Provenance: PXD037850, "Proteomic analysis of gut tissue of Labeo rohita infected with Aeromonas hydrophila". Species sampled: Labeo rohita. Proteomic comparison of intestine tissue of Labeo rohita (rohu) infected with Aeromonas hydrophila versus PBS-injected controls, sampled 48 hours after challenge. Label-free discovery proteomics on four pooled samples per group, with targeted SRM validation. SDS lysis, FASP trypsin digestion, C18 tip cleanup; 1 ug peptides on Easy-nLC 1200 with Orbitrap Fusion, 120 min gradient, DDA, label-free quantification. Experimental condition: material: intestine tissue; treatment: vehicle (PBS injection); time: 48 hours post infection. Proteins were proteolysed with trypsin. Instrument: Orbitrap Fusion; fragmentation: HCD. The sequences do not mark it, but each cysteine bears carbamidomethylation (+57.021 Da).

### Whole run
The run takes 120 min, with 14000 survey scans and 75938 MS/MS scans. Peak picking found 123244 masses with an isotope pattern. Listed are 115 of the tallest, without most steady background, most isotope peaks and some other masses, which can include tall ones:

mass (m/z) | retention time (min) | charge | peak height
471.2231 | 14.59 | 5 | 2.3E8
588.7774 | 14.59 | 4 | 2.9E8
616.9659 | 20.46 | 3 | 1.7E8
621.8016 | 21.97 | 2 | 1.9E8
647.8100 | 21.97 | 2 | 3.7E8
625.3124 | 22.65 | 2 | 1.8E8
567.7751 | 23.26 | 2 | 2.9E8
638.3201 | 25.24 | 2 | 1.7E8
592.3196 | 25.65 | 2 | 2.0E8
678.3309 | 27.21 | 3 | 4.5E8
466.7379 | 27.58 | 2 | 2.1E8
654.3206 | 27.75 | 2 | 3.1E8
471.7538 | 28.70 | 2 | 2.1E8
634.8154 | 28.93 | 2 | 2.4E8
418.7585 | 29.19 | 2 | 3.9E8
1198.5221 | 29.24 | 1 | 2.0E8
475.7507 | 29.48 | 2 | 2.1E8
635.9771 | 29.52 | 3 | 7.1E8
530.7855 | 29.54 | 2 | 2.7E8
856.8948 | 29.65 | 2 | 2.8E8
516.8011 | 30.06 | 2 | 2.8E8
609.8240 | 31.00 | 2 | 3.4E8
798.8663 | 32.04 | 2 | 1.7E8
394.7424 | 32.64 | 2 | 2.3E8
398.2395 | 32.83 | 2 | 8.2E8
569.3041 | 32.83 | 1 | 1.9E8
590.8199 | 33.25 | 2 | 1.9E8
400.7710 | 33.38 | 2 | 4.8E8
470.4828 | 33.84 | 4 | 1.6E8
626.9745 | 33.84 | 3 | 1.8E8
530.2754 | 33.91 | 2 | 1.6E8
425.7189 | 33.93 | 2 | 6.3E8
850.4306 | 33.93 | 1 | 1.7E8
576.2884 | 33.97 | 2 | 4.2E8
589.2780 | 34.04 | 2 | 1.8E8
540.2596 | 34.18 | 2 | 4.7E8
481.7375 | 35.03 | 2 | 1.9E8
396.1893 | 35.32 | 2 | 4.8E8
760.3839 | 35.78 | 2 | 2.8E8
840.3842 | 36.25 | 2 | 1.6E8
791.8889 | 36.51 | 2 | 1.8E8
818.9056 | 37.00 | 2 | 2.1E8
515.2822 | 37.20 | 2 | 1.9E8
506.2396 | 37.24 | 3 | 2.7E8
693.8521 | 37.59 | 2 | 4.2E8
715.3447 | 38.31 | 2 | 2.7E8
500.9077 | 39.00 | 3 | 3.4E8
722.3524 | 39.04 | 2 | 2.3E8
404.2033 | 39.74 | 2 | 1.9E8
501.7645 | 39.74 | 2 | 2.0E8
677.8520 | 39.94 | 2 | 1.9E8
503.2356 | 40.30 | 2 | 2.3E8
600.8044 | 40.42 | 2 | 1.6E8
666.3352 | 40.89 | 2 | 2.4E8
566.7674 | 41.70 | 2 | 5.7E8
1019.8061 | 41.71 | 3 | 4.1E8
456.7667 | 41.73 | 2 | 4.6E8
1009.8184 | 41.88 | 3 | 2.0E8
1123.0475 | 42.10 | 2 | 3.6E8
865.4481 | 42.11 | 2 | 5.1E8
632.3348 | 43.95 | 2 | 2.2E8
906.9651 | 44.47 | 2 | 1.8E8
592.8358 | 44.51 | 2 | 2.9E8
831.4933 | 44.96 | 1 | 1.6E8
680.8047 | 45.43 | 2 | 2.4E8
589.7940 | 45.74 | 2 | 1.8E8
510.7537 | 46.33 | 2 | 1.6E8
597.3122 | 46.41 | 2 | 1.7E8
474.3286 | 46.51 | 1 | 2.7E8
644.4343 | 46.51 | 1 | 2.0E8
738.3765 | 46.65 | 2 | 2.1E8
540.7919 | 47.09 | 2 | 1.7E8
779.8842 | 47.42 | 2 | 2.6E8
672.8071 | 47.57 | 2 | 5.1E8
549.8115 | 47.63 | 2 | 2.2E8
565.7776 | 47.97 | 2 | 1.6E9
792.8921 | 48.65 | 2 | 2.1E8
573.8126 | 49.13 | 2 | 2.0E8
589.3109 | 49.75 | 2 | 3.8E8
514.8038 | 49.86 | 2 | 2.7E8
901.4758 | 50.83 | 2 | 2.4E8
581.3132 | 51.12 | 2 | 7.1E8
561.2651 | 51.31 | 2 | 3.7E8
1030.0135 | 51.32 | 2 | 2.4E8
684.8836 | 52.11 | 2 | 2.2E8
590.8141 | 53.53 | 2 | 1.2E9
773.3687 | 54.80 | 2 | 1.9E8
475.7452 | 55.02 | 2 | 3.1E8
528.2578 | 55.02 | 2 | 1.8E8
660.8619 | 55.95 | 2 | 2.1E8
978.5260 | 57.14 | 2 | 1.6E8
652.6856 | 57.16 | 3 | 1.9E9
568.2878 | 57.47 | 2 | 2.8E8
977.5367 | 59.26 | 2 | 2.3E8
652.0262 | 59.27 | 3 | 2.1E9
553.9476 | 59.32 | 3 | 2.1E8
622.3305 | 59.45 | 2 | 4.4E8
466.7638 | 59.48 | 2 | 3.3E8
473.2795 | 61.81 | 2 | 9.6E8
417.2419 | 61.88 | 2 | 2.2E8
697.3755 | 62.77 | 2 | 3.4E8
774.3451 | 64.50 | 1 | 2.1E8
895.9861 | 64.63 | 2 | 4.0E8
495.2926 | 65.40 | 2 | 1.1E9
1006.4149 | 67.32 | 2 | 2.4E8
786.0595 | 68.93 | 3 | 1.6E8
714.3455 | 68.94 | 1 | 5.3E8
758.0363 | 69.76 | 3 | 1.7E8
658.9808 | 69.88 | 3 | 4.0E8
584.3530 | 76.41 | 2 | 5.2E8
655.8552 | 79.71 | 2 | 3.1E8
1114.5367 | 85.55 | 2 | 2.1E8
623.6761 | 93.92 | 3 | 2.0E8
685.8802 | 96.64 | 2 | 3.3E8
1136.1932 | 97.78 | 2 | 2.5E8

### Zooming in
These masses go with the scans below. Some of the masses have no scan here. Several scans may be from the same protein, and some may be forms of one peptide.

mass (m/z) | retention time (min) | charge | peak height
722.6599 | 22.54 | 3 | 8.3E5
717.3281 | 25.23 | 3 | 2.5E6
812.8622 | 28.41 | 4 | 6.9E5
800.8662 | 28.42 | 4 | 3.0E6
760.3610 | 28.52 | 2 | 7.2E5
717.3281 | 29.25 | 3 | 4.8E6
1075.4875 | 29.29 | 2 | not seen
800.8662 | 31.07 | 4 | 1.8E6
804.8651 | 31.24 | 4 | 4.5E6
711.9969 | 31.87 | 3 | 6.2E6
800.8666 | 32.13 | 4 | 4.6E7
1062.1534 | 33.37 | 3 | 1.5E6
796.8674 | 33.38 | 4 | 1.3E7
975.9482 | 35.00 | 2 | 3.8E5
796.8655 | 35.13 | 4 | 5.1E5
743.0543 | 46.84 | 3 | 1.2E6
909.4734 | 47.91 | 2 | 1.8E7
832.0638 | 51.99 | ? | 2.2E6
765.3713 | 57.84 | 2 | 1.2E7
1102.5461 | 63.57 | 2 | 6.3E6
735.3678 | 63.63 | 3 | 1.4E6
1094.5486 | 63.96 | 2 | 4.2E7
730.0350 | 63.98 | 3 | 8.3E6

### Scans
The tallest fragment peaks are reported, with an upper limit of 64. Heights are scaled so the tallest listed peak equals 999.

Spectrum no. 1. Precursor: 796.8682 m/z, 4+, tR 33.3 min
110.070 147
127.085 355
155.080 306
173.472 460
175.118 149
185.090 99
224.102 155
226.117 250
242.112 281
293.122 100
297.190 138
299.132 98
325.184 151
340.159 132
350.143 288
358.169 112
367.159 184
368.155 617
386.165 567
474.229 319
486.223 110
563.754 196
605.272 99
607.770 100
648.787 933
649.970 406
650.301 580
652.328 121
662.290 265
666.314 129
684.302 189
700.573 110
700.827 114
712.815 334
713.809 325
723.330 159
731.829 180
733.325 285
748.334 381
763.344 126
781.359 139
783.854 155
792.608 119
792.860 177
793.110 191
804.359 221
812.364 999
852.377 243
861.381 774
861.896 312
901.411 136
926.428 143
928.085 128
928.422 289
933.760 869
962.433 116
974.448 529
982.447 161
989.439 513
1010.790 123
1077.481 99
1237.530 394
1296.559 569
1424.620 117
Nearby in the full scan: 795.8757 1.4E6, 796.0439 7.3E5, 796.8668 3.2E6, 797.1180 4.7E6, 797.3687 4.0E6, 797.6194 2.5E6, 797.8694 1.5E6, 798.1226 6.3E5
Top candidate: GPSGSPGPDGNKGEPGAVGAAGAP[Oxidation]GHQGAAGMP[Oxidation]GER
Assignment confidence: 0.70
Alternatives: something unlisted, 0.30
From: Collagen alpha-2(I) chain (H4Q32_006144, A0ABQ8LQA5), if the peptide is right
Peak assignments:
110.070: H immonium
127.085: a2+
155.080: b2+
175.118: y1+
185.090: PS internal
224.102: b3-H2O+
226.117: PGA internal
242.112: b3+
299.132: b4+
325.184: PGAV internal
358.169: a5+
367.159: PGPD internal
368.155: b5-H2O+
386.165: b5+
474.229: y4+
486.223: y10-H2O++
563.754: y11++
605.272: y5+
648.787: y13++
649.970: y22+++
650.301: y22+++ isotope
662.290: y6+
684.302: y14++
712.815: y15++
731.829: b17++
733.325: y7+
748.334: y16++
781.359: b18++
783.854: y17++
792.608: p-NH3++++
792.860: p-NH3++++ isotope
793.110: p-NH3++++ 2nd isotope
804.359: y8+
812.364: y18++
861.381: y9+
861.896: y19++
901.411: y30+++
933.760: y31+++
974.448: y22++
989.439: y10+
1010.790: y34+++
1237.530: b14+
1296.559: y13+
1424.620: y15+

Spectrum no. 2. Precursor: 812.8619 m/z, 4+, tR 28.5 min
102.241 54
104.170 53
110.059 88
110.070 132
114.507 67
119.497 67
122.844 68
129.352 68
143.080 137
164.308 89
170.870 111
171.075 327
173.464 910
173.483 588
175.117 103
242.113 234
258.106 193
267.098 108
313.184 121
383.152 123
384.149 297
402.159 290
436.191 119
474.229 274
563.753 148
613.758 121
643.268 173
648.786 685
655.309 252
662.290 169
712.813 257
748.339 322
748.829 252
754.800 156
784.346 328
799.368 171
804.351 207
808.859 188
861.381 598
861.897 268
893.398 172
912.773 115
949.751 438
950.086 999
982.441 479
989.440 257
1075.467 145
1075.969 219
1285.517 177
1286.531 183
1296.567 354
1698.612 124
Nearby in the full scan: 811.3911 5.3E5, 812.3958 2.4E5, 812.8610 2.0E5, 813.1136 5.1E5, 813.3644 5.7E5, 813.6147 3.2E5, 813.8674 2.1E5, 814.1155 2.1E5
Top candidate: GP[Oxidation]SGSP[Oxidation]GP[Oxidation]DGNKGEP[Oxidation]GAVGAAGAP[Oxidation]GHQGAAGMP[Oxidation]GER
Assignment confidence: 0.40
Alternatives: something unlisted, 0.60
From: Collagen alpha-2(I) chain (H4Q32_006144, A0ABQ8LQA5), if the peptide is right
Peak assignments:
110.070: H immonium
143.080: a2+
171.075: b2+
175.117: y1+
242.113: P[Oxidation]GA internal
258.106: b3+
384.149: b5-H2O+
402.159: b5+
436.191: P[Oxidation]GHQ internal
474.229: y4+
563.753: y11++
643.268: b14++
648.786: y13++
655.309: y22+++
662.290: y6+
712.813: y15++
748.339: y16++
754.800: b17-H2O++
804.351: y8+
861.381: y9+
861.897: y19++
949.751: y31+++
950.086: y31+++ isotope
982.441: y22++
989.440: y10+
1075.467: y24++
1075.969: y24++ isotope
1285.517: b14+
1286.531: b14+ isotope
1296.567: y13+

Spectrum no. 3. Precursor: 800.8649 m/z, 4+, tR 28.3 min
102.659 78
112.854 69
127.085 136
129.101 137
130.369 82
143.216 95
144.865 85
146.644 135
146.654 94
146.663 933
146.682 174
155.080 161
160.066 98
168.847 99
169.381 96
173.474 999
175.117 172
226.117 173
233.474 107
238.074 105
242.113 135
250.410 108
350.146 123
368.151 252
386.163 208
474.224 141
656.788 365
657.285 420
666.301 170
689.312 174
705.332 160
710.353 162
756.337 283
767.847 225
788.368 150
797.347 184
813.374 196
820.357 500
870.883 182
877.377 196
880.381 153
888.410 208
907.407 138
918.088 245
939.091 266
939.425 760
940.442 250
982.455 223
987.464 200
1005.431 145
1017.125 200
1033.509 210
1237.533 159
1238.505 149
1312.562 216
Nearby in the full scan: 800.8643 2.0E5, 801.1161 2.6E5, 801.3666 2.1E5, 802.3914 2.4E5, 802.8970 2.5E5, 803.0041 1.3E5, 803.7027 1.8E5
Top candidate: GPSGSPGPDGNKGEPGAVGAAGAP[Oxidation]GHQGAAGM[Oxidation]P[Oxidation]GER
Assignment confidence: 0.40
Alternatives: something unlisted, 0.60
From: Collagen alpha-2(I) chain (H4Q32_006144, A0ABQ8LQA5), if the peptide is right
Peak assignments:
127.085: a2+
155.080: b2+
175.117: y1+
226.117: PGA internal
242.113: b3+
368.151: b5-H2O+
386.163: b5+
474.224: y4+
656.788: y13++
657.285: y13++ isotope
756.337: y16++
813.374: y9-CH4SO+
820.357: y8+
877.377: y9+
939.091: y31+++
939.425: y31+++ isotope
982.455: y22++
1005.431: y10+
1237.533: b14+
1312.562: y13+

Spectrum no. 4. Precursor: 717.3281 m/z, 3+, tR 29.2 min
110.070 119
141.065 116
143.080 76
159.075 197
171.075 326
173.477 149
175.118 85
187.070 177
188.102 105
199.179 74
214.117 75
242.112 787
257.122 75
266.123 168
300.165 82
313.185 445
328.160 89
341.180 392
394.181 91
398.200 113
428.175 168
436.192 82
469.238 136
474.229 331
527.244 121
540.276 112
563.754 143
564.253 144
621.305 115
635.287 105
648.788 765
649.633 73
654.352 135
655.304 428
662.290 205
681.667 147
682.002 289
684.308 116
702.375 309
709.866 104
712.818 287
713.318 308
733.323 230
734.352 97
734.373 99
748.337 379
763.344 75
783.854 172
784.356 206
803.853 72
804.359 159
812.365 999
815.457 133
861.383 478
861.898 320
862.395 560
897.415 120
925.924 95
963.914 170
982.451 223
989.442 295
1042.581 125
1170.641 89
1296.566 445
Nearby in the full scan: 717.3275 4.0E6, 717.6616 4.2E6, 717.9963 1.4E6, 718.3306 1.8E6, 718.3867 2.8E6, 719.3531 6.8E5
Top candidate: GEP[Oxidation]GAVGAAGAP[Oxidation]GHQGAAGMP[Oxidation]GER
Assignment confidence: 0.75
Alternatives: something unlisted, 0.25
From: Collagen alpha-2(I) chain (H4Q32_006144, A0ABQ8LQA5), if the peptide is right
Peak assignments:
110.070: H immonium
143.080: AA internal
159.075: a2+
171.075: P[Oxidation]G internal
175.118: y1+
187.070: b2+
242.112: P[Oxidation]GA internal
257.122: QGA internal
266.123: HQ internal
328.160: QGAA internal
341.180: P[Oxidation]GAV internal
394.181: HQGA internal
398.200: P[Oxidation]GAVG internal
428.175: b5+
436.192: P[Oxidation]GHQ internal
469.238: P[Oxidation]GAVGA internal
474.229: y4+
527.244: b6+
563.754: y11++
564.253: P[Oxidation]GHQGA internal
648.788: y13++
655.304: b8+
662.290: y6+
684.308: y14++
712.818: y15++
713.318: y15++ isotope
733.323: y7+
748.337: y16++
783.854: y17++
784.356: y17++ isotope
803.853: y18-NH3++
804.359: y8+
812.365: y18++
861.383: y9+
861.898: y19++
862.395: y19++ isotope
897.415: y20++
925.924: y21++
982.451: y22++
989.442: y10+
1296.566: y13+

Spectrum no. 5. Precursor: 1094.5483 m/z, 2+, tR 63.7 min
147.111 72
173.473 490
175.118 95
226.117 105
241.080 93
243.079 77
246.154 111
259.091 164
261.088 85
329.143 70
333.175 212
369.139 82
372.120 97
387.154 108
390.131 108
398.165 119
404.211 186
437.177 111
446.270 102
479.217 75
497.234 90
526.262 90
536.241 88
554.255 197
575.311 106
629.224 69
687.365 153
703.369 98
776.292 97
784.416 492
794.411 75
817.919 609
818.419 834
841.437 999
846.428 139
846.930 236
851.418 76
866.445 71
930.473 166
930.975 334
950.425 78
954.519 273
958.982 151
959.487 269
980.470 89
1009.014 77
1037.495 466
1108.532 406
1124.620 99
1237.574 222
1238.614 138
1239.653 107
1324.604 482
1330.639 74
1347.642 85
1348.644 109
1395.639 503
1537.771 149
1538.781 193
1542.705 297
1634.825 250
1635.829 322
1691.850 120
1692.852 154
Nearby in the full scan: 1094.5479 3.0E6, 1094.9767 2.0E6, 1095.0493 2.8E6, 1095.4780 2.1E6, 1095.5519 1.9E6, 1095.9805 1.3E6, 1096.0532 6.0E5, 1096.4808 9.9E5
Top candidate: GDVGPAGPP[Oxidation]GENGLIGPP[Oxidation]GLAGEK
Assignment confidence: 0.70
Alternatives: something unlisted, 0.30
From: Collagen alpha-2(I) chain (H4Q32_006144, A0ABQ8LQA5), if the peptide is right
Peak assignments:
147.111: y1+
226.117: GPA internal
329.143: b4+
333.175: y3+
404.211: y4+
479.217: b6-H2O+
497.234: b6+
526.262: a7+
536.241: b7-H2O+
554.255: b7+
687.365: y7+
784.416: y8+
817.919: y17++
818.419: y17++ isotope
841.437: y9+
846.428: y18++
846.930: y18++ isotope
930.473: y20++
930.975: y20++ isotope
950.425: b11+
954.519: y10+
958.982: y21++
959.487: y21++ isotope
1124.620: y12+
1347.642: b15+
1348.644: b15+ isotope
1537.771: y16+
1538.781: y16+ isotope
1634.825: y17+
1635.829: y17+ isotope
1691.850: y18+
1692.852: y18+ isotope

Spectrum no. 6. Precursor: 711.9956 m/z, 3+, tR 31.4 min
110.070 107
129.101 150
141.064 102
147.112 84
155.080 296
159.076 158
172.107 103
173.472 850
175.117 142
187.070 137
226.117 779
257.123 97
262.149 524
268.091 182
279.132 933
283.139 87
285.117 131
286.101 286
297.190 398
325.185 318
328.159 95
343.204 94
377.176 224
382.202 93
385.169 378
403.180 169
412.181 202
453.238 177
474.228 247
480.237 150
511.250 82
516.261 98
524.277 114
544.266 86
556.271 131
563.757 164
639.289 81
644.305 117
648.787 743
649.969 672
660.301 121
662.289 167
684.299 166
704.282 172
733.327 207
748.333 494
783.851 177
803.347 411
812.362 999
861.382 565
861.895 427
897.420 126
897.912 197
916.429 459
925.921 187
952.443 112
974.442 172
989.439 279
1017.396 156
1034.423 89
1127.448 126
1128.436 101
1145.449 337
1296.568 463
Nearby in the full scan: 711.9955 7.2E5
Top candidate: GEPGAVGAAGAP[Oxidation]GHQGAAGMP[Oxidation]GER
Assignment confidence: 0.75
Alternatives: something unlisted, 0.25
From: Collagen alpha-2(I) chain (H4Q32_006144, A0ABQ8LQA5), if the peptide is right
Peak assignments:
110.070: H immonium
155.080: PG internal
159.076: a2+
175.117: y1+
187.070: b2+
226.117: PGA internal
257.123: QGA internal
325.185: PGAV internal
328.159: QGAA internal
412.181: b5+
474.228: y4+
511.250: b6+
563.757: y11++
648.787: y13++
649.969: y22+++
662.289: y6+
684.299: y14++
733.327: y7+
748.333: y16++
783.851: y17++
803.347: y18-H2O++
812.362: y18++
861.382: y9+
861.895: y19++
897.420: y20++
925.921: y21++
974.442: y22++
989.439: y10+
1296.568: y13+

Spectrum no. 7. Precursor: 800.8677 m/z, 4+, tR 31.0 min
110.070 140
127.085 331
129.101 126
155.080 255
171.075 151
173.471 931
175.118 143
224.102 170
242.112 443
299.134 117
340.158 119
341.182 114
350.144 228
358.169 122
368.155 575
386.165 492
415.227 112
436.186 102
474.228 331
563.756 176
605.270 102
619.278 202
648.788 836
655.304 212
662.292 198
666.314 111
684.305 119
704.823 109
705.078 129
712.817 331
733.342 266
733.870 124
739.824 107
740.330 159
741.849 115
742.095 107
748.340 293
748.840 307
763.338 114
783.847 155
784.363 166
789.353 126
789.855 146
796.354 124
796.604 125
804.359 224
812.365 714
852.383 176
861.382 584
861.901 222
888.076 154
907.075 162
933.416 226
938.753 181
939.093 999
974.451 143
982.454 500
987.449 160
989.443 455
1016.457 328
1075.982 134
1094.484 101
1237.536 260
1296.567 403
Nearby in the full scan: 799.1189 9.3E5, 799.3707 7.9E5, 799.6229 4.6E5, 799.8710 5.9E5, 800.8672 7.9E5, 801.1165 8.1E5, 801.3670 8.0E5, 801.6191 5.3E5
Top candidate: GPSGSPGPDGNKGEP[Oxidation]GAVGAAGAP[Oxidation]GHQGAAGMP[Oxidation]GER
Assignment confidence: 0.70
Alternatives: something unlisted, 0.30
From: Collagen alpha-2(I) chain (H4Q32_006144, A0ABQ8LQA5), if the peptide is right
Peak assignments:
110.070: H immonium
127.085: a2+
155.080: b2+
171.075: P[Oxidation]G internal
175.118: y1+
224.102: b3-H2O+
242.112: b3+
299.134: b4+
341.182: P[Oxidation]GAV internal
358.169: a5+
368.155: b5-H2O+
386.165: b5+
474.228: y4+
563.756: y11++
605.270: y5+
619.278: b14++
648.788: y13++
655.304: y22+++
662.292: y6+
684.305: y14++
712.817: y15++
739.824: b17++
740.330: b17++ isotope
748.340: y16++
748.840: y16++ isotope
783.847: y17++
789.353: b18++
789.855: b18++ isotope
796.354: p-H2O++++
796.604: p-NH3++++
804.359: y8+
812.365: y18++
861.382: y9+
861.901: y19++
939.093: y31+++
982.454: y22++
989.443: y10+
1237.536: b14+
1296.567: y13+

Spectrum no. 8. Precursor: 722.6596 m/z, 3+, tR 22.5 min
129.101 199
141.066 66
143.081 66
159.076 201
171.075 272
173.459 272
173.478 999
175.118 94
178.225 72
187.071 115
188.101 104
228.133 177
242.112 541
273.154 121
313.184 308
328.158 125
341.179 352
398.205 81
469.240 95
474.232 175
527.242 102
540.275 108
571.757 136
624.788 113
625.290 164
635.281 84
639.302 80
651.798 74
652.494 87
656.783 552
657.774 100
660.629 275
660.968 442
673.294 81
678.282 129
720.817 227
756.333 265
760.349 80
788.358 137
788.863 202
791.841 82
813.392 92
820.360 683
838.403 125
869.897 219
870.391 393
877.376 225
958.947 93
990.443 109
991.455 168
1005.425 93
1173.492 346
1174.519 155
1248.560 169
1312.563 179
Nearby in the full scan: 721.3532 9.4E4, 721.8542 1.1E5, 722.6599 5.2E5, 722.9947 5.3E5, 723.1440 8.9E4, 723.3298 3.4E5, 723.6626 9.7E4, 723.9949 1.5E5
Top candidate: GEP[Oxidation]GAVGAAGAP[Oxidation]GHQGAAGM[Oxidation]P[Oxidation]GER
Assignment confidence: 0.70
Alternatives: something unlisted, 0.30
From: Collagen alpha-2(I) chain (H4Q32_006144, A0ABQ8LQA5), if the peptide is right
Peak assignments:
159.076: a2+
175.118: y1+
187.071: b2+
228.133: GAV internal
242.112: P[Oxidation]GA internal
328.158: QGAA internal
341.179: P[Oxidation]GAV internal
469.240: P[Oxidation]GAVGA internal
474.232: y4+
527.242: b6+
571.757: y11++
624.788: y13-CH4SO++
625.290: y13-CH4SO++ isotope
656.783: y13++
660.629: y22+++
660.968: y22+++ isotope
678.282: y6+
720.817: y15++
756.333: y16++
791.841: y17++
820.360: y8+
869.897: y19++
870.391: y19++ isotope
877.376: y9+
990.443: y22++
1005.425: y10+
1248.560: y13-CH4SO+
1312.563: y13+

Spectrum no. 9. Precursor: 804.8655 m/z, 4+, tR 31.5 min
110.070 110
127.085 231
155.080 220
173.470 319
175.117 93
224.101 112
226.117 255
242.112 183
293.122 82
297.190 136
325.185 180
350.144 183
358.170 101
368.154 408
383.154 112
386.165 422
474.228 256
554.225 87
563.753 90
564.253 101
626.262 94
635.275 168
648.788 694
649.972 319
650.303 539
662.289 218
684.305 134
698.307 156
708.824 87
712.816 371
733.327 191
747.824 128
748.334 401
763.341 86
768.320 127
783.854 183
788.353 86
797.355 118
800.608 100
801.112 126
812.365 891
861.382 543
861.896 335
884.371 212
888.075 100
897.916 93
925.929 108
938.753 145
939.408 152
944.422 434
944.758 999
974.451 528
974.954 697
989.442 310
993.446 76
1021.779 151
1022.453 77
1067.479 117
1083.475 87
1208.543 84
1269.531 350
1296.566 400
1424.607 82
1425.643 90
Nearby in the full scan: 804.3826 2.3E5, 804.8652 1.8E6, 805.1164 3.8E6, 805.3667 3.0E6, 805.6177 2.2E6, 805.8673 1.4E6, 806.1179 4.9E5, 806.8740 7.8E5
Top candidate: GPSGSP[Oxidation]GP[Oxidation]DGNKGEPGAVGAAGAP[Oxidation]GHQGAAGMP[Oxidation]GER
Assignment confidence: 0.65
Alternatives: something unlisted, 0.35
From: Collagen alpha-2(I) chain (H4Q32_006144, A0ABQ8LQA5), if the peptide is right
Peak assignments:
110.070: H immonium
127.085: a2+
155.080: b2+
175.117: y1+
224.101: b3-H2O+
226.117: PGA internal
242.112: b3+
325.185: PGAV internal
358.170: a5+
368.154: b5-H2O+
386.165: b5+
474.228: y4+
563.753: y11++
564.253: P[Oxidation]GHQGA internal
626.262: b14-H2O++
648.788: y13++
649.972: y22+++
650.303: y22+++ isotope
662.289: y6+
684.305: y14++
712.816: y15++
733.327: y7+
747.824: b17++
748.334: y16++
783.854: y17++
788.353: b18-H2O++
797.355: b18++
800.608: p-NH3++++
812.365: y18++
861.382: y9+
861.896: y19++
925.929: y21++
944.422: y31+++
944.758: y31+++ isotope
974.451: y22++
974.954: y22++ isotope
989.442: y10+
1067.479: y24++
1083.475: b12+
1208.543: y27-NH3++
1269.531: b14+
1296.566: y13+

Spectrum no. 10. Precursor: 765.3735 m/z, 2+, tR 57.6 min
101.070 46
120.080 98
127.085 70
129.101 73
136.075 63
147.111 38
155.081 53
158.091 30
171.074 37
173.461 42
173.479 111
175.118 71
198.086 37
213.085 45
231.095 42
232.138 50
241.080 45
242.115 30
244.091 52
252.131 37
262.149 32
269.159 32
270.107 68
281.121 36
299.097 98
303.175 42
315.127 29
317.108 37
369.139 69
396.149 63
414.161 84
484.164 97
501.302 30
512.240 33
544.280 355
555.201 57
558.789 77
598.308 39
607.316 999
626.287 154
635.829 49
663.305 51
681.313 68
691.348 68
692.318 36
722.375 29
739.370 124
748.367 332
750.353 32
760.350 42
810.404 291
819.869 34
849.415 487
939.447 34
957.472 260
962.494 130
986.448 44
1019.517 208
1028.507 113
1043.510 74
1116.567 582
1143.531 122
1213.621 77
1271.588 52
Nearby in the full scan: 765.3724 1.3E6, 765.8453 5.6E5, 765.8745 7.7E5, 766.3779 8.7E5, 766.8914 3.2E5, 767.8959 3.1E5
Top candidate: GDSGPPGLTGFP[Oxidation]GAAGR
Assignment confidence: 0.70
Alternatives: something unlisted, 0.30
From: Collagen alpha-2(I) chain (H4Q32_006144, A0ABQ8LQA5), if the peptide is right
Peak assignments:
120.080: F immonium
127.085: GP-CO internal
155.081: GP internal
158.091: y1-NH3+
171.074: P[Oxidation]G internal
175.118: y1+
232.138: y2+
252.131: GPP internal
299.097: b4-H2O+
303.175: y3+
317.108: b4+
396.149: b5-H2O+
414.161: b5+
544.280: y6+
558.789: y12++
598.308: y13-H2O++
607.316: y13++
635.829: y14++
663.305: b8-H2O+
681.313: b8+
691.348: y7+
748.367: y8+
849.415: y9+
962.494: y10+
986.448: b11+
1019.517: y11+
1116.567: y12+
1213.621: y13+

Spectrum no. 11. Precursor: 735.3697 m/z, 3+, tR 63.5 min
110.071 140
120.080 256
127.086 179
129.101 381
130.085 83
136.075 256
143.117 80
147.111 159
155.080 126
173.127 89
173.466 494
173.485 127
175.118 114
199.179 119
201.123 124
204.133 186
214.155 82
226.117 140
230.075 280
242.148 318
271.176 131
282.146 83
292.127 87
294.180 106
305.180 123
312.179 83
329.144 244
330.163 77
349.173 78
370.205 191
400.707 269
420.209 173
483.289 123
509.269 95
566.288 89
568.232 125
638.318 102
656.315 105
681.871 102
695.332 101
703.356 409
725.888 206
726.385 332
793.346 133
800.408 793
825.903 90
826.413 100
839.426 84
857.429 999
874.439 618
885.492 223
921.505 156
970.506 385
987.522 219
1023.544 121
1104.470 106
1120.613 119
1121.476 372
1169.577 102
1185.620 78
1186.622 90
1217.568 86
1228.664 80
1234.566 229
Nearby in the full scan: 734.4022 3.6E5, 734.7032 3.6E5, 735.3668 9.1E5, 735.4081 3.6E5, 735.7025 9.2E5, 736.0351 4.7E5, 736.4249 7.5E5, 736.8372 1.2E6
Top candidate: GDVGPAGPP[Oxidation]GENGLIGP[Oxidation]P[Oxidation]GLAGEK
Assignment confidence: 0.35
Alternatives: something unlisted, 0.65
From: Collagen alpha-2(I) chain (H4Q32_006144, A0ABQ8LQA5), if the peptide is right
Peak assignments:
129.101: y1-H2O+
130.085: y1-NH3+
147.111: y1+
226.117: GPA internal
242.148: GLA internal
329.144: b4+
400.707: y8++
420.209: y9-H2O++
568.232: PP[Oxidation]GENG internal
800.408: y8+
839.426: y9-H2O+
857.429: y9+
970.506: y10+
1121.476: b13+
1234.566: b14+

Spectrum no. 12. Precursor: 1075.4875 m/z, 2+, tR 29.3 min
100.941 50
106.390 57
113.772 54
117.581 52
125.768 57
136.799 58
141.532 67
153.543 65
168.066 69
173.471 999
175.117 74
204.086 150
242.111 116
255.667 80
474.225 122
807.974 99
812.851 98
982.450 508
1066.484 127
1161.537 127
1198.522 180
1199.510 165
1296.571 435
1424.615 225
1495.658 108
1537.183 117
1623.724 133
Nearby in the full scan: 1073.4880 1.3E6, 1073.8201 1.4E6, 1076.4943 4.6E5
Top candidate: GEP[Oxidation]GAVGAAGAP[Oxidation]GHQGAAGMP[Oxidation]GER
Assignment confidence: 0.25
Alternatives: GEP[Oxidation]GAVGAAGAPGHQGAAGM[Oxidation]P[Oxidation]GER, 0.15; something unlisted, 0.60
The doubt is over which residue is modified.
From: Collagen alpha-2(I) chain (H4Q32_006144, A0ABQ8LQA5), if the peptide is right
Peak assignments for the first candidate:
175.117: y1+
242.111: P[Oxidation]GA internal
474.225: y4+
982.450: y22++
1066.484: p-H2O++
1161.537: b14+
1296.571: y13+
1424.615: y15+
1495.658: y16+
1623.724: y18+

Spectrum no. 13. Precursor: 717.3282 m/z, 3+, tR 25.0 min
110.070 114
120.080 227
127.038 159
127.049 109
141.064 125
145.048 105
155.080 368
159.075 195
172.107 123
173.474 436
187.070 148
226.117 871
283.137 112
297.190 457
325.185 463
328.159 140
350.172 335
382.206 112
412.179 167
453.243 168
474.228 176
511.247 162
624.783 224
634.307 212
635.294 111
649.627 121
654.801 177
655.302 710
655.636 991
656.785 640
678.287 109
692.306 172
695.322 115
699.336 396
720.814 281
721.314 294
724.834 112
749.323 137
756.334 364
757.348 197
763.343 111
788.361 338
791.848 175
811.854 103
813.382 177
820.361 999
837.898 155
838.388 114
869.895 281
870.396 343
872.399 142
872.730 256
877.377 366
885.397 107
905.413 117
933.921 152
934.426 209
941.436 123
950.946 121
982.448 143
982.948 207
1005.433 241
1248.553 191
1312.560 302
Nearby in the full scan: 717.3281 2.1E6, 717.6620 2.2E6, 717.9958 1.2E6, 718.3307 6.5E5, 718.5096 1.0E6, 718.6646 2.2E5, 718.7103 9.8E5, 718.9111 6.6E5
Top candidate: GEPGAVGAAGAP[Oxidation]GHQGAAGM[Oxidation]P[Oxidation]GER
Assignment confidence: 0.75
Alternatives: something unlisted, 0.25
From: Collagen alpha-2(I) chain (H4Q32_006144, A0ABQ8LQA5), if the peptide is right
Peak assignments:
110.070: H immonium
159.075: a2+
187.070: b2+
226.117: PGA internal
325.185: PGAV internal
328.159: QGAA internal
382.206: PGAVG internal
412.179: b5+
453.243: PGAVGA internal
474.228: y4+
511.247: b6+
624.783: y13-CH4SO++
655.302: y22+++
655.636: y22+++ isotope
656.785: y13++
678.287: y6+
692.306: y14++
720.814: y15++
721.314: y15++ isotope
749.323: y7+
756.334: y16++
791.848: y17++
811.854: y18-NH3++
813.382: y9-CH4SO+
820.361: y8+
837.898: y19-CH4SO++
838.388: b11+
869.895: y19++
870.396: y19++ isotope
877.377: y9+
905.413: y20++
933.921: y21++
934.426: y21++ isotope
941.436: y10-CH4SO+
982.448: y22++
982.948: y22++ isotope
1005.433: y10+
1312.560: y13+

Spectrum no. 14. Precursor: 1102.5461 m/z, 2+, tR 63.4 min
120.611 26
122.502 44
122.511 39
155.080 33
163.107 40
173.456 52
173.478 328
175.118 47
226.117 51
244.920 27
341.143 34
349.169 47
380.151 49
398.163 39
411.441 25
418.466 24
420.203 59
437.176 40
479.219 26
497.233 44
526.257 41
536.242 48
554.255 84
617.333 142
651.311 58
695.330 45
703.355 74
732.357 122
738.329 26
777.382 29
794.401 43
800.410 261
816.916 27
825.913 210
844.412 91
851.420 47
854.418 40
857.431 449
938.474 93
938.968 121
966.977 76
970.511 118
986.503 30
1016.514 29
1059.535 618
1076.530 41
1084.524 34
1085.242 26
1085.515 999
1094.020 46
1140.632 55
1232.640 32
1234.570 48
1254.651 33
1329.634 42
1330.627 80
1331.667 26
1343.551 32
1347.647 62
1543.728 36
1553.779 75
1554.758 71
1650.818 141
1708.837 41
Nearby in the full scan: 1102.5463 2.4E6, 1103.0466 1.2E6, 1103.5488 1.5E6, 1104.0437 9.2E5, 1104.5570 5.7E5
Top candidate: unassigned

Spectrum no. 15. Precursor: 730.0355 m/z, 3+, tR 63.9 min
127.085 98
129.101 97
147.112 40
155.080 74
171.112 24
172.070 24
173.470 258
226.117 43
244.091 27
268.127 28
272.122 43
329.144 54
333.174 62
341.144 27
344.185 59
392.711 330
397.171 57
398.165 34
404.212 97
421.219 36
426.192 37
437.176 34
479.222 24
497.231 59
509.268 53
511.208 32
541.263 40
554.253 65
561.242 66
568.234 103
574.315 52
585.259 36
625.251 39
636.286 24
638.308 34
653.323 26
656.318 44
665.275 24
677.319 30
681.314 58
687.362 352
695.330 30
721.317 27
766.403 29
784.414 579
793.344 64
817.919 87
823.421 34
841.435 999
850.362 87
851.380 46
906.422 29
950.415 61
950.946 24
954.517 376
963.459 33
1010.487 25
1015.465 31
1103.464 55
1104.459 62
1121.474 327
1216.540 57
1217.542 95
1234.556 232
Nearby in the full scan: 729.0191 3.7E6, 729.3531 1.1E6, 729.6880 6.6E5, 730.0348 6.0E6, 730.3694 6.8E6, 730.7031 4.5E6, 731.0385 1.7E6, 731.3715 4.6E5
Top candidate: GDVGPAGPP[Oxidation]GENGLIGPP[Oxidation]GLAGEK
Assignment confidence: 0.70
Alternatives: something unlisted, 0.30
From: Collagen alpha-2(I) chain (H4Q32_006144, A0ABQ8LQA5), if the peptide is right
Peak assignments:
127.085: GP-CO internal
129.101: y1-H2O+
147.112: y1+
155.080: GP internal
171.112: GL internal
172.070: NG internal
226.117: GPA internal
244.091: EN internal
268.127: GPP[Oxidation] internal
272.122: b3+
329.144: b4+
333.174: y3+
344.185: y7++
392.711: y8++
397.171: PP[Oxidation]GE internal
404.212: y4+
421.219: y9++
426.192: b5+
479.222: b6-H2O+
497.231: b6+
509.268: PP[Oxidation]GLAG internal
511.208: PP[Oxidation]GEN internal
554.253: b7+
568.234: PP[Oxidation]GENG internal
574.315: y6+
687.362: y7+
766.403: y8-H2O+
784.414: y8+
817.919: y17++
823.421: y9-H2O+
841.435: y9+
950.415: b11+
954.517: y10+
1103.464: b13-H2O+
1104.459: b13-NH3+
1121.474: b13+
1216.540: b14-H2O+
1217.542: b14-NH3+
1234.556: b14+

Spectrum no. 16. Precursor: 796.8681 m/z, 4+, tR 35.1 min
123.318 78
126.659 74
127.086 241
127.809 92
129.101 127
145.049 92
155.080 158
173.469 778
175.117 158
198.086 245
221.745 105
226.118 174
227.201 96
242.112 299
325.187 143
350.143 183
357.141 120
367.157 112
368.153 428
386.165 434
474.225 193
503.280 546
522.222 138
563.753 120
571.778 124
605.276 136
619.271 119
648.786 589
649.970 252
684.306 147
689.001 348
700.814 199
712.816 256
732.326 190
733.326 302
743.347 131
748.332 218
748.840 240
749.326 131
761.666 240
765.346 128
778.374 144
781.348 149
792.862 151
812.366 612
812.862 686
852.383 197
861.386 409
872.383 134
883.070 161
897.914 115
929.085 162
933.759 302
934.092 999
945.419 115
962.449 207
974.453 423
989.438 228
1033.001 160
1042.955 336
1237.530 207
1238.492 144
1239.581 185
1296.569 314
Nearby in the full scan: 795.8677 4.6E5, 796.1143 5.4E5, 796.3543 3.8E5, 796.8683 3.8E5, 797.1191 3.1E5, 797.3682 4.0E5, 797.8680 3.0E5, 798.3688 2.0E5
Top candidate: GPSGSPGPDGNKGEPGAVGAAGAP[Oxidation]GHQGAAGMP[Oxidation]GER
Assignment confidence: 0.40
Alternatives: something unlisted, 0.60
From: Collagen alpha-2(I) chain (H4Q32_006144, A0ABQ8LQA5), if the peptide is right
Peak assignments:
127.086: a2+
155.080: b2+
175.117: y1+
226.118: PGA internal
242.112: b3+
325.187: PGAV internal
367.157: PGPD internal
368.153: b5-H2O+
386.165: b5+
474.225: y4+
522.222: b7-H2O+
563.753: y11++
619.271: b14++
648.786: y13++
649.970: y22+++
684.306: y14++
712.816: y15++
733.326: y7+
748.332: y16++
748.840: y16++ isotope
812.366: y18++
812.862: y18++ isotope
861.386: y9+
933.759: y31+++
974.453: y22++
989.438: y10+
1237.530: b14+
1296.569: y13+

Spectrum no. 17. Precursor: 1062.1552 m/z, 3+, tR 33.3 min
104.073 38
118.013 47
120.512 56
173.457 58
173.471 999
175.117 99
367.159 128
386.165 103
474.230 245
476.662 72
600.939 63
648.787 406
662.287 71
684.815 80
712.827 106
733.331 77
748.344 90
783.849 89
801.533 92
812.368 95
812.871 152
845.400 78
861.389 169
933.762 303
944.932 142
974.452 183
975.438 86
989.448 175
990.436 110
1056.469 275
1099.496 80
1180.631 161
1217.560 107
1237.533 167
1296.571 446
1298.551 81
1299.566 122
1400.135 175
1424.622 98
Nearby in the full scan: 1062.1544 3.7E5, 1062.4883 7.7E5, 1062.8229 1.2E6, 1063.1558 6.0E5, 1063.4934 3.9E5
Top candidate: GPSGSPGPDGNKGEPGAVGAAGAP[Oxidation]GHQGAAGMP[Oxidation]GER
Assignment confidence: 0.40
Alternatives: something unlisted, 0.60
From: Collagen alpha-2(I) chain (H4Q32_006144, A0ABQ8LQA5), if the peptide is right
Peak assignments:
175.117: y1+
367.159: y7++
386.165: b5+
474.230: y4+
648.787: y13++
662.287: y6+
712.827: y15++
733.331: y7+
748.344: y16++
783.849: y17++
812.368: y18++
812.871: y18++ isotope
845.400: b20++
861.389: y9+
944.932: b23++
974.452: y22++
989.448: y10+
1056.469: p-NH3+++
1217.560: b29-H2O++
1237.533: b14+
1296.571: y13+
1400.135: y31++
1424.622: y15+

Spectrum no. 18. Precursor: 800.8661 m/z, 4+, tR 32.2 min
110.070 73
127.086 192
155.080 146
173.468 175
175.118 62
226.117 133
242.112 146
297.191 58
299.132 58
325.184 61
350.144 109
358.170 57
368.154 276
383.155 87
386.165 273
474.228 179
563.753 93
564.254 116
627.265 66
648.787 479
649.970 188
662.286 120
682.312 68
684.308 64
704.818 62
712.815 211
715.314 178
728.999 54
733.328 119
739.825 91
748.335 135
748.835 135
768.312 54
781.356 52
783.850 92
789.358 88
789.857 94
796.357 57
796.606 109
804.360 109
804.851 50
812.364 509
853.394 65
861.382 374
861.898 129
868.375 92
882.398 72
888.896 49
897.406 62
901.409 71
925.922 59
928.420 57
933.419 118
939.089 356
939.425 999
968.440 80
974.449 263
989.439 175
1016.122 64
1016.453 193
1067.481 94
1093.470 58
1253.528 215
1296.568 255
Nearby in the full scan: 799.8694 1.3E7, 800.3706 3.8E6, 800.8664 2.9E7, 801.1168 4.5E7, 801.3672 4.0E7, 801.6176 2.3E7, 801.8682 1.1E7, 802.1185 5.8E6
Top candidate: GPSGSP[Oxidation]GPDGNKGEPGAVGAAGAP[Oxidation]GHQGAAGMP[Oxidation]GER
Assignment confidence: 0.70
Alternatives: something unlisted, 0.30
From: Collagen alpha-2(I) chain (H4Q32_006144, A0ABQ8LQA5), if the peptide is right
Peak assignments:
110.070: H immonium
127.086: a2+
155.080: b2+
175.118: y1+
226.117: PGA internal
242.112: b3+
299.132: b4+
325.184: PGAV internal
358.170: a5+
368.154: b5-H2O+
383.155: P[Oxidation]GPD internal
386.165: b5+
474.228: y4+
563.753: y11++
564.254: y11++ isotope
627.265: b14++
648.787: y13++
649.970: y22+++
662.286: y6+
684.308: y14++
712.815: y15++
715.314: y7-H2O+
733.328: y7+
739.825: b17++
748.335: y16++
748.835: y16++ isotope
768.312: b9+
783.850: y17++
789.358: b18++
789.857: b18++ isotope
796.357: p-H2O++++
796.606: p-NH3++++
804.360: y8+
812.364: y18++
853.394: b20++
861.382: y9+
861.898: y19++
882.398: y29+++
888.896: b21++
897.406: y20++
901.409: y30+++
925.922: y21++
939.089: y31+++
939.425: y31+++ isotope
974.449: y22++
989.439: y10+
1016.122: y34+++
1016.453: y34+++ isotope
1067.481: b12+
1253.528: b14+
1296.568: y13+

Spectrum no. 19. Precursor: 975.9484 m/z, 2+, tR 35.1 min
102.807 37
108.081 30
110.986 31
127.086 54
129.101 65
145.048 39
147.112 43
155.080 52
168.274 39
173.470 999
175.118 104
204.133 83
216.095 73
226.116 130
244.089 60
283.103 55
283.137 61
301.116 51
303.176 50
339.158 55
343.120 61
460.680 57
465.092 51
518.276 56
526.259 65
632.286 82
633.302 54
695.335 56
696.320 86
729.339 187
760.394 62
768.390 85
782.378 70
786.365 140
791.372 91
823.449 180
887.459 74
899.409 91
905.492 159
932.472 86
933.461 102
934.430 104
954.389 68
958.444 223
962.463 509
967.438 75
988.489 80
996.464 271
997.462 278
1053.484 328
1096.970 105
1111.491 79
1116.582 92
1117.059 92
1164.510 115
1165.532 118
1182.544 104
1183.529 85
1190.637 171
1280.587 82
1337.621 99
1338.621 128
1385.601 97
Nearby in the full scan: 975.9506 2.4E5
Top candidate: DGARGAP[Oxidation]GP[Oxidation]SGPP[Oxidation]GPAGANGDK
Assignment confidence: 0.35
Alternatives: something unlisted, 0.65
From: Collagen alpha-2(I) chain (H4Q32_006144, A0ABQ8LQA5), if the peptide is right
Peak assignments:
129.101: y1-H2O+
147.112: y1+
216.095: a3+
244.089: b3+
632.286: y7+
729.339: y8+
786.365: y9+
899.409: y10+
967.438: p-NH3++
996.464: y11+
997.462: y11+ isotope
1053.484: y12+

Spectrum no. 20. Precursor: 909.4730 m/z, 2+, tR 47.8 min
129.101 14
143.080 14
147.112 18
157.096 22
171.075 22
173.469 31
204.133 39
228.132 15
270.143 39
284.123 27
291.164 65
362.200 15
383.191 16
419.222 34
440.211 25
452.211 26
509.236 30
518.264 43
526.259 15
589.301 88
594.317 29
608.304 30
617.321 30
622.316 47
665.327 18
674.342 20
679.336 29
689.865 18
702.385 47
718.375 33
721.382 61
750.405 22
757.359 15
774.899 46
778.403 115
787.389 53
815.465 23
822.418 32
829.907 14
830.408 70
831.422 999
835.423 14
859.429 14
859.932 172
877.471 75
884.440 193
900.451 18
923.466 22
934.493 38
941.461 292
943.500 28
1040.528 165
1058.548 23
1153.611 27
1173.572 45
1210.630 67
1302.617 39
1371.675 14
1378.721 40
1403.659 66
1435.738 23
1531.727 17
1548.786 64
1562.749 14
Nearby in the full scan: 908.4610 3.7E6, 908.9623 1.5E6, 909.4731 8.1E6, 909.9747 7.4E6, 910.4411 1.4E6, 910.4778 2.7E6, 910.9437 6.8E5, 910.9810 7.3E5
Top candidate: VGP[Oxidation]P[Oxidation]GPAGIVGPP[Oxidation]GPTGASGK
Assignment confidence: 0.90
Alternatives: nothing close
From: Collagen alpha-2(I) chain (H4Q32_006144, A0ABQ8LQA5)
Peak assignments:
129.101: a2+
143.080: GP[Oxidation]-CO internal
147.112: y1+
157.096: b2+
171.075: GP[Oxidation] internal
204.133: y2+
270.143: b3+
284.123: GP[Oxidation]P[Oxidation] internal
291.164: y3+
362.200: y4+
383.191: b4+
419.222: y5+
440.211: b5+
452.211: P[Oxidation]P[Oxidation]GPA internal
509.236: P[Oxidation]P[Oxidation]GPAG internal
608.304: b7+
617.321: y7+
665.327: b8+
674.342: y8+
689.865: y16++
718.375: y17++
750.405: a9+
774.899: y18++
778.403: b9+
787.389: y9+
822.418: y19-H2O++
831.422: y19++
859.932: y20++
877.471: b10+
884.440: y10+
934.493: b11+
941.461: y11+
1040.528: y12+
1153.611: y13+
1210.630: y14+
1378.721: y16+
1435.738: y17+
1548.786: y18+

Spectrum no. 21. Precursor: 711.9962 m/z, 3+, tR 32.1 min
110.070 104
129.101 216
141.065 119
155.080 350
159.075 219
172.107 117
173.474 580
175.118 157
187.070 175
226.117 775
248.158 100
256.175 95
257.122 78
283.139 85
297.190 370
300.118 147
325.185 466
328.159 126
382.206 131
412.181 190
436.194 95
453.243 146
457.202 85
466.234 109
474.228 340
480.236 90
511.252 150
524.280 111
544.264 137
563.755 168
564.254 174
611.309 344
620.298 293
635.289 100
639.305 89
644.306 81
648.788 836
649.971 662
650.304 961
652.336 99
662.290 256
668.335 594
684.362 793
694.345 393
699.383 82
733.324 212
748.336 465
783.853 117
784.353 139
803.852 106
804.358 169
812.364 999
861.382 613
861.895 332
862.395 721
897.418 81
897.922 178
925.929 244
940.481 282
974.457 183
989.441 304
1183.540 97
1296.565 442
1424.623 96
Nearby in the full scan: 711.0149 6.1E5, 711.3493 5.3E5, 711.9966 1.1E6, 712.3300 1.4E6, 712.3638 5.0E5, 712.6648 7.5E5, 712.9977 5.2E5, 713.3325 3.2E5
Top candidate: GEPGAVGAAGAP[Oxidation]GHQGAAGMP[Oxidation]GER
Assignment confidence: 0.75
Alternatives: something unlisted, 0.25
From: Collagen alpha-2(I) chain (H4Q32_006144, A0ABQ8LQA5), if the peptide is right
Peak assignments:
110.070: H immonium
155.080: PG internal
159.075: a2+
175.118: y1+
187.070: b2+
226.117: PGA internal
257.122: QGA internal
300.118: P[Oxidation]GE internal
325.185: PGAV internal
328.159: QGAA internal
382.206: PGAVG internal
412.181: b5+
436.194: P[Oxidation]GHQ internal
453.243: PGAVGA internal
457.202: y4-NH3+
474.228: y4+
511.252: b6+
563.755: y11++
564.254: b14-H2O++
611.309: a8+
639.305: b8+
648.788: y13++
649.971: y22+++
650.304: y22+++ isotope
662.290: y6+
733.324: y7+
748.336: y16++
783.853: y17++
784.353: y17++ isotope
803.852: y18-NH3++
804.358: y8+
812.364: y18++
861.382: y9+
861.895: y19++
897.418: y20++
925.929: y21++
974.457: y22++
989.441: y10+
1296.565: y13+
1424.623: y15+

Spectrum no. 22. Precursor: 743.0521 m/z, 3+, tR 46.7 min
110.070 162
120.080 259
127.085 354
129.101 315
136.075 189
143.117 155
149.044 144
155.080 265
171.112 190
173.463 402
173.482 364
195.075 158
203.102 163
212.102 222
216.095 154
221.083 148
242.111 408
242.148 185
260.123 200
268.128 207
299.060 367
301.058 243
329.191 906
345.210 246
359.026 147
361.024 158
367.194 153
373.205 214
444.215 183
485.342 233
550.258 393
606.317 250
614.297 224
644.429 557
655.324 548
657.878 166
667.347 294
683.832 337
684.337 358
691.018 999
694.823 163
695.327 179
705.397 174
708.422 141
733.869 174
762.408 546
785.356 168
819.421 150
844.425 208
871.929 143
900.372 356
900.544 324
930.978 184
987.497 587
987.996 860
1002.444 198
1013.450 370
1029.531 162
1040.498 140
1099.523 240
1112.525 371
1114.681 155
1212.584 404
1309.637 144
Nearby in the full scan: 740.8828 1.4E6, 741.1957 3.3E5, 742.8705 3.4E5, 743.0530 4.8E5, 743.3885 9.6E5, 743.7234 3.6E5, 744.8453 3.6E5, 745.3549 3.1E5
Top candidate: VGPP[Oxidation]GPAGIVGPP[Oxidation]GPTGASGKDGPR
Assignment confidence: 0.35
Alternatives: something unlisted, 0.65
From: Collagen alpha-2(I) chain (H4Q32_006144, A0ABQ8LQA5), if the peptide is right
Peak assignments:
129.101: a2+
216.095: GAS internal
242.148: AGI internal
268.128: GPP[Oxidation] internal
329.191: y3+
367.194: b4+
444.215: y4+
655.324: y14++
683.832: y15++
684.337: y15++ isotope
691.018: y23+++
762.408: b9+
844.425: y9+
930.978: y21++
987.497: y22++
987.996: y22++ isotope
1212.584: y13+
1309.637: y14+

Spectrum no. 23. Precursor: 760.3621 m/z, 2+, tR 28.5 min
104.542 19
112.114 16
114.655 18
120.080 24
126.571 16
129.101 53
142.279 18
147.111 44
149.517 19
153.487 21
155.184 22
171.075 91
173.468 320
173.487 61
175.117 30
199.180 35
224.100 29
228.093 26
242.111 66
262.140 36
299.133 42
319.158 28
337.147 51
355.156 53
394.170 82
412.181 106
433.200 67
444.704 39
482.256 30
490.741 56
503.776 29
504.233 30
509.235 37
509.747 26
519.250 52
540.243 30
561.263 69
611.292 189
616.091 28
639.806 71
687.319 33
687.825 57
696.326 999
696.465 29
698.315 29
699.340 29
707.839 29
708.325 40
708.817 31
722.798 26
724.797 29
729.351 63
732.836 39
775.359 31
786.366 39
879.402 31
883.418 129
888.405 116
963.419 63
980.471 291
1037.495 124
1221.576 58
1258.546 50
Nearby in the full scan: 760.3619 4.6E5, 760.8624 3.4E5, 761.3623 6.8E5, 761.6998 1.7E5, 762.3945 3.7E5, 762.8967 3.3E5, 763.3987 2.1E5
Top candidate: GAP[Oxidation]GPSGPPGPAGANGDK
Assignment confidence: 0.90
Alternatives: nothing close
From: Collagen alpha-2(I) chain (H4Q32_006144, A0ABQ8LQA5)
Peak assignments:
129.101: y1-H2O+
147.111: y1+
171.075: P[Oxidation]G internal
224.100: b3-H2O+
242.111: b3+
262.140: y2+
299.133: b4+
319.158: y3+
355.156: P[Oxidation]GPS internal
412.181: P[Oxidation]GPSG internal
433.200: y4+
490.741: y11++
504.233: y5+
509.235: P[Oxidation]GPSGP internal
519.250: y12++
540.243: b7+
561.263: y6+
611.292: y14++
639.806: y15++
687.319: y16-H2O++
696.326: y16++
729.351: y8+
786.366: y9+
883.418: y10+
888.405: b11+
980.471: y11+
1037.495: y12+
1221.576: y14+

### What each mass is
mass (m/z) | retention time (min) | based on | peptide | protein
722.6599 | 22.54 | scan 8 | GEP[Oxidation]GAVGAAGAP[Oxidation]GHQGAAGM[Oxidation]P[Oxidation]GER (uncertain) | Collagen alpha-2(I) chain (A0ABQ8LQA5), if the peptide is right
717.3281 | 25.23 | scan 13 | GEPGAVGAAGAP[Oxidation]GHQGAAGM[Oxidation]P[Oxidation]GER (uncertain) | Collagen alpha-2(I) chain (A0ABQ8LQA5), if the peptide is right
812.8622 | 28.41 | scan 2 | GP[Oxidation]SGSP[Oxidation]GP[Oxidation]DGNKGEP[Oxidation]GAVGAAGAP[Oxidation]GHQGAAGMP[Oxidation]GER (only a guess) | Collagen alpha-2(I) chain (A0ABQ8LQA5), if the peptide is right
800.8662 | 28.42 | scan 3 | GPSGSPGPDGNKGEPGAVGAAGAP[Oxidation]GHQGAAGM[Oxidation]P[Oxidation]GER (only a guess) | Collagen alpha-2(I) chain (A0ABQ8LQA5), if the peptide is right
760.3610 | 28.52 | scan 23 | GAP[Oxidation]GPSGPPGPAGANGDK | Collagen alpha-2(I) chain (A0ABQ8LQA5)
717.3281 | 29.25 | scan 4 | GEP[Oxidation]GAVGAAGAP[Oxidation]GHQGAAGMP[Oxidation]GER (uncertain) | Collagen alpha-2(I) chain (A0ABQ8LQA5), if the peptide is right
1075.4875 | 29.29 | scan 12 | GEP[Oxidation]GAVGAAGAP[Oxidation]GHQGAAGMP[Oxidation]GER (only a guess) | Collagen alpha-2(I) chain (A0ABQ8LQA5), if the peptide is right
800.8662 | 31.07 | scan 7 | GPSGSPGPDGNKGEP[Oxidation]GAVGAAGAP[Oxidation]GHQGAAGMP[Oxidation]GER (uncertain) | Collagen alpha-2(I) chain (A0ABQ8LQA5), if the peptide is right
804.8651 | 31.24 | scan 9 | GPSGSP[Oxidation]GP[Oxidation]DGNKGEPGAVGAAGAP[Oxidation]GHQGAAGMP[Oxidation]GER (uncertain) | Collagen alpha-2(I) chain (A0ABQ8LQA5), if the peptide is right
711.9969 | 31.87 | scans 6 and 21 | GEPGAVGAAGAP[Oxidation]GHQGAAGMP[Oxidation]GER (uncertain) | Collagen alpha-2(I) chain (A0ABQ8LQA5), if the peptide is right
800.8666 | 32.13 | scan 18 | GPSGSP[Oxidation]GPDGNKGEPGAVGAAGAP[Oxidation]GHQGAAGMP[Oxidation]GER (uncertain) | Collagen alpha-2(I) chain (A0ABQ8LQA5), if the peptide is right
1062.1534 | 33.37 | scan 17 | GPSGSPGPDGNKGEPGAVGAAGAP[Oxidation]GHQGAAGMP[Oxidation]GER (only a guess) | Collagen alpha-2(I) chain (A0ABQ8LQA5), if the peptide is right
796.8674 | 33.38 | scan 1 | GPSGSPGPDGNKGEPGAVGAAGAP[Oxidation]GHQGAAGMP[Oxidation]GER (uncertain) | Collagen alpha-2(I) chain (A0ABQ8LQA5), if the peptide is right
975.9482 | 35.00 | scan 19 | DGARGAP[Oxidation]GP[Oxidation]SGPP[Oxidation]GPAGANGDK (only a guess) | Collagen alpha-2(I) chain (A0ABQ8LQA5), if the peptide is right
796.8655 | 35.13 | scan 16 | GPSGSPGPDGNKGEPGAVGAAGAP[Oxidation]GHQGAAGMP[Oxidation]GER (only a guess) | Collagen alpha-2(I) chain (A0ABQ8LQA5), if the peptide is right
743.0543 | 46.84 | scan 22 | VGPP[Oxidation]GPAGIVGPP[Oxidation]GPTGASGKDGPR (only a guess) | Collagen alpha-2(I) chain (A0ABQ8LQA5), if the peptide is right
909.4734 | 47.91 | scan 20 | VGP[Oxidation]P[Oxidation]GPAGIVGPP[Oxidation]GPTGASGK | Collagen alpha-2(I) chain (A0ABQ8LQA5)
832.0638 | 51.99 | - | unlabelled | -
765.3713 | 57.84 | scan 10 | GDSGPPGLTGFP[Oxidation]GAAGR (uncertain) | Collagen alpha-2(I) chain (A0ABQ8LQA5), if the peptide is right
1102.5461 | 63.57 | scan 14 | unlabelled | -
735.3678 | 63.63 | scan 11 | GDVGPAGPP[Oxidation]GENGLIGP[Oxidation]P[Oxidation]GLAGEK (only a guess) | Collagen alpha-2(I) chain (A0ABQ8LQA5), if the peptide is right
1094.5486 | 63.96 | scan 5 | GDVGPAGPP[Oxidation]GENGLIGPP[Oxidation]GLAGEK (uncertain) | Collagen alpha-2(I) chain (A0ABQ8LQA5), if the peptide is right
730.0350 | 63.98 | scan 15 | GDVGPAGPP[Oxidation]GENGLIGPP[Oxidation]GLAGEK (uncertain) | Collagen alpha-2(I) chain (A0ABQ8LQA5), if the peptide is right

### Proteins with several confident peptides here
- Scans 20 and 23: 2 peptides of Collagen alpha-2(I) chain (H4Q32_006144, A0ABQ8LQA5). These scans cover residues 671-688 and 790-810 of its 1357 residues. Scans 1, 2, 3, 4, 5, 6, 7, 8, 9, 10, 11, 12, 13, 15, 16, 17, 18, 19, 21 and 22 may belong here too.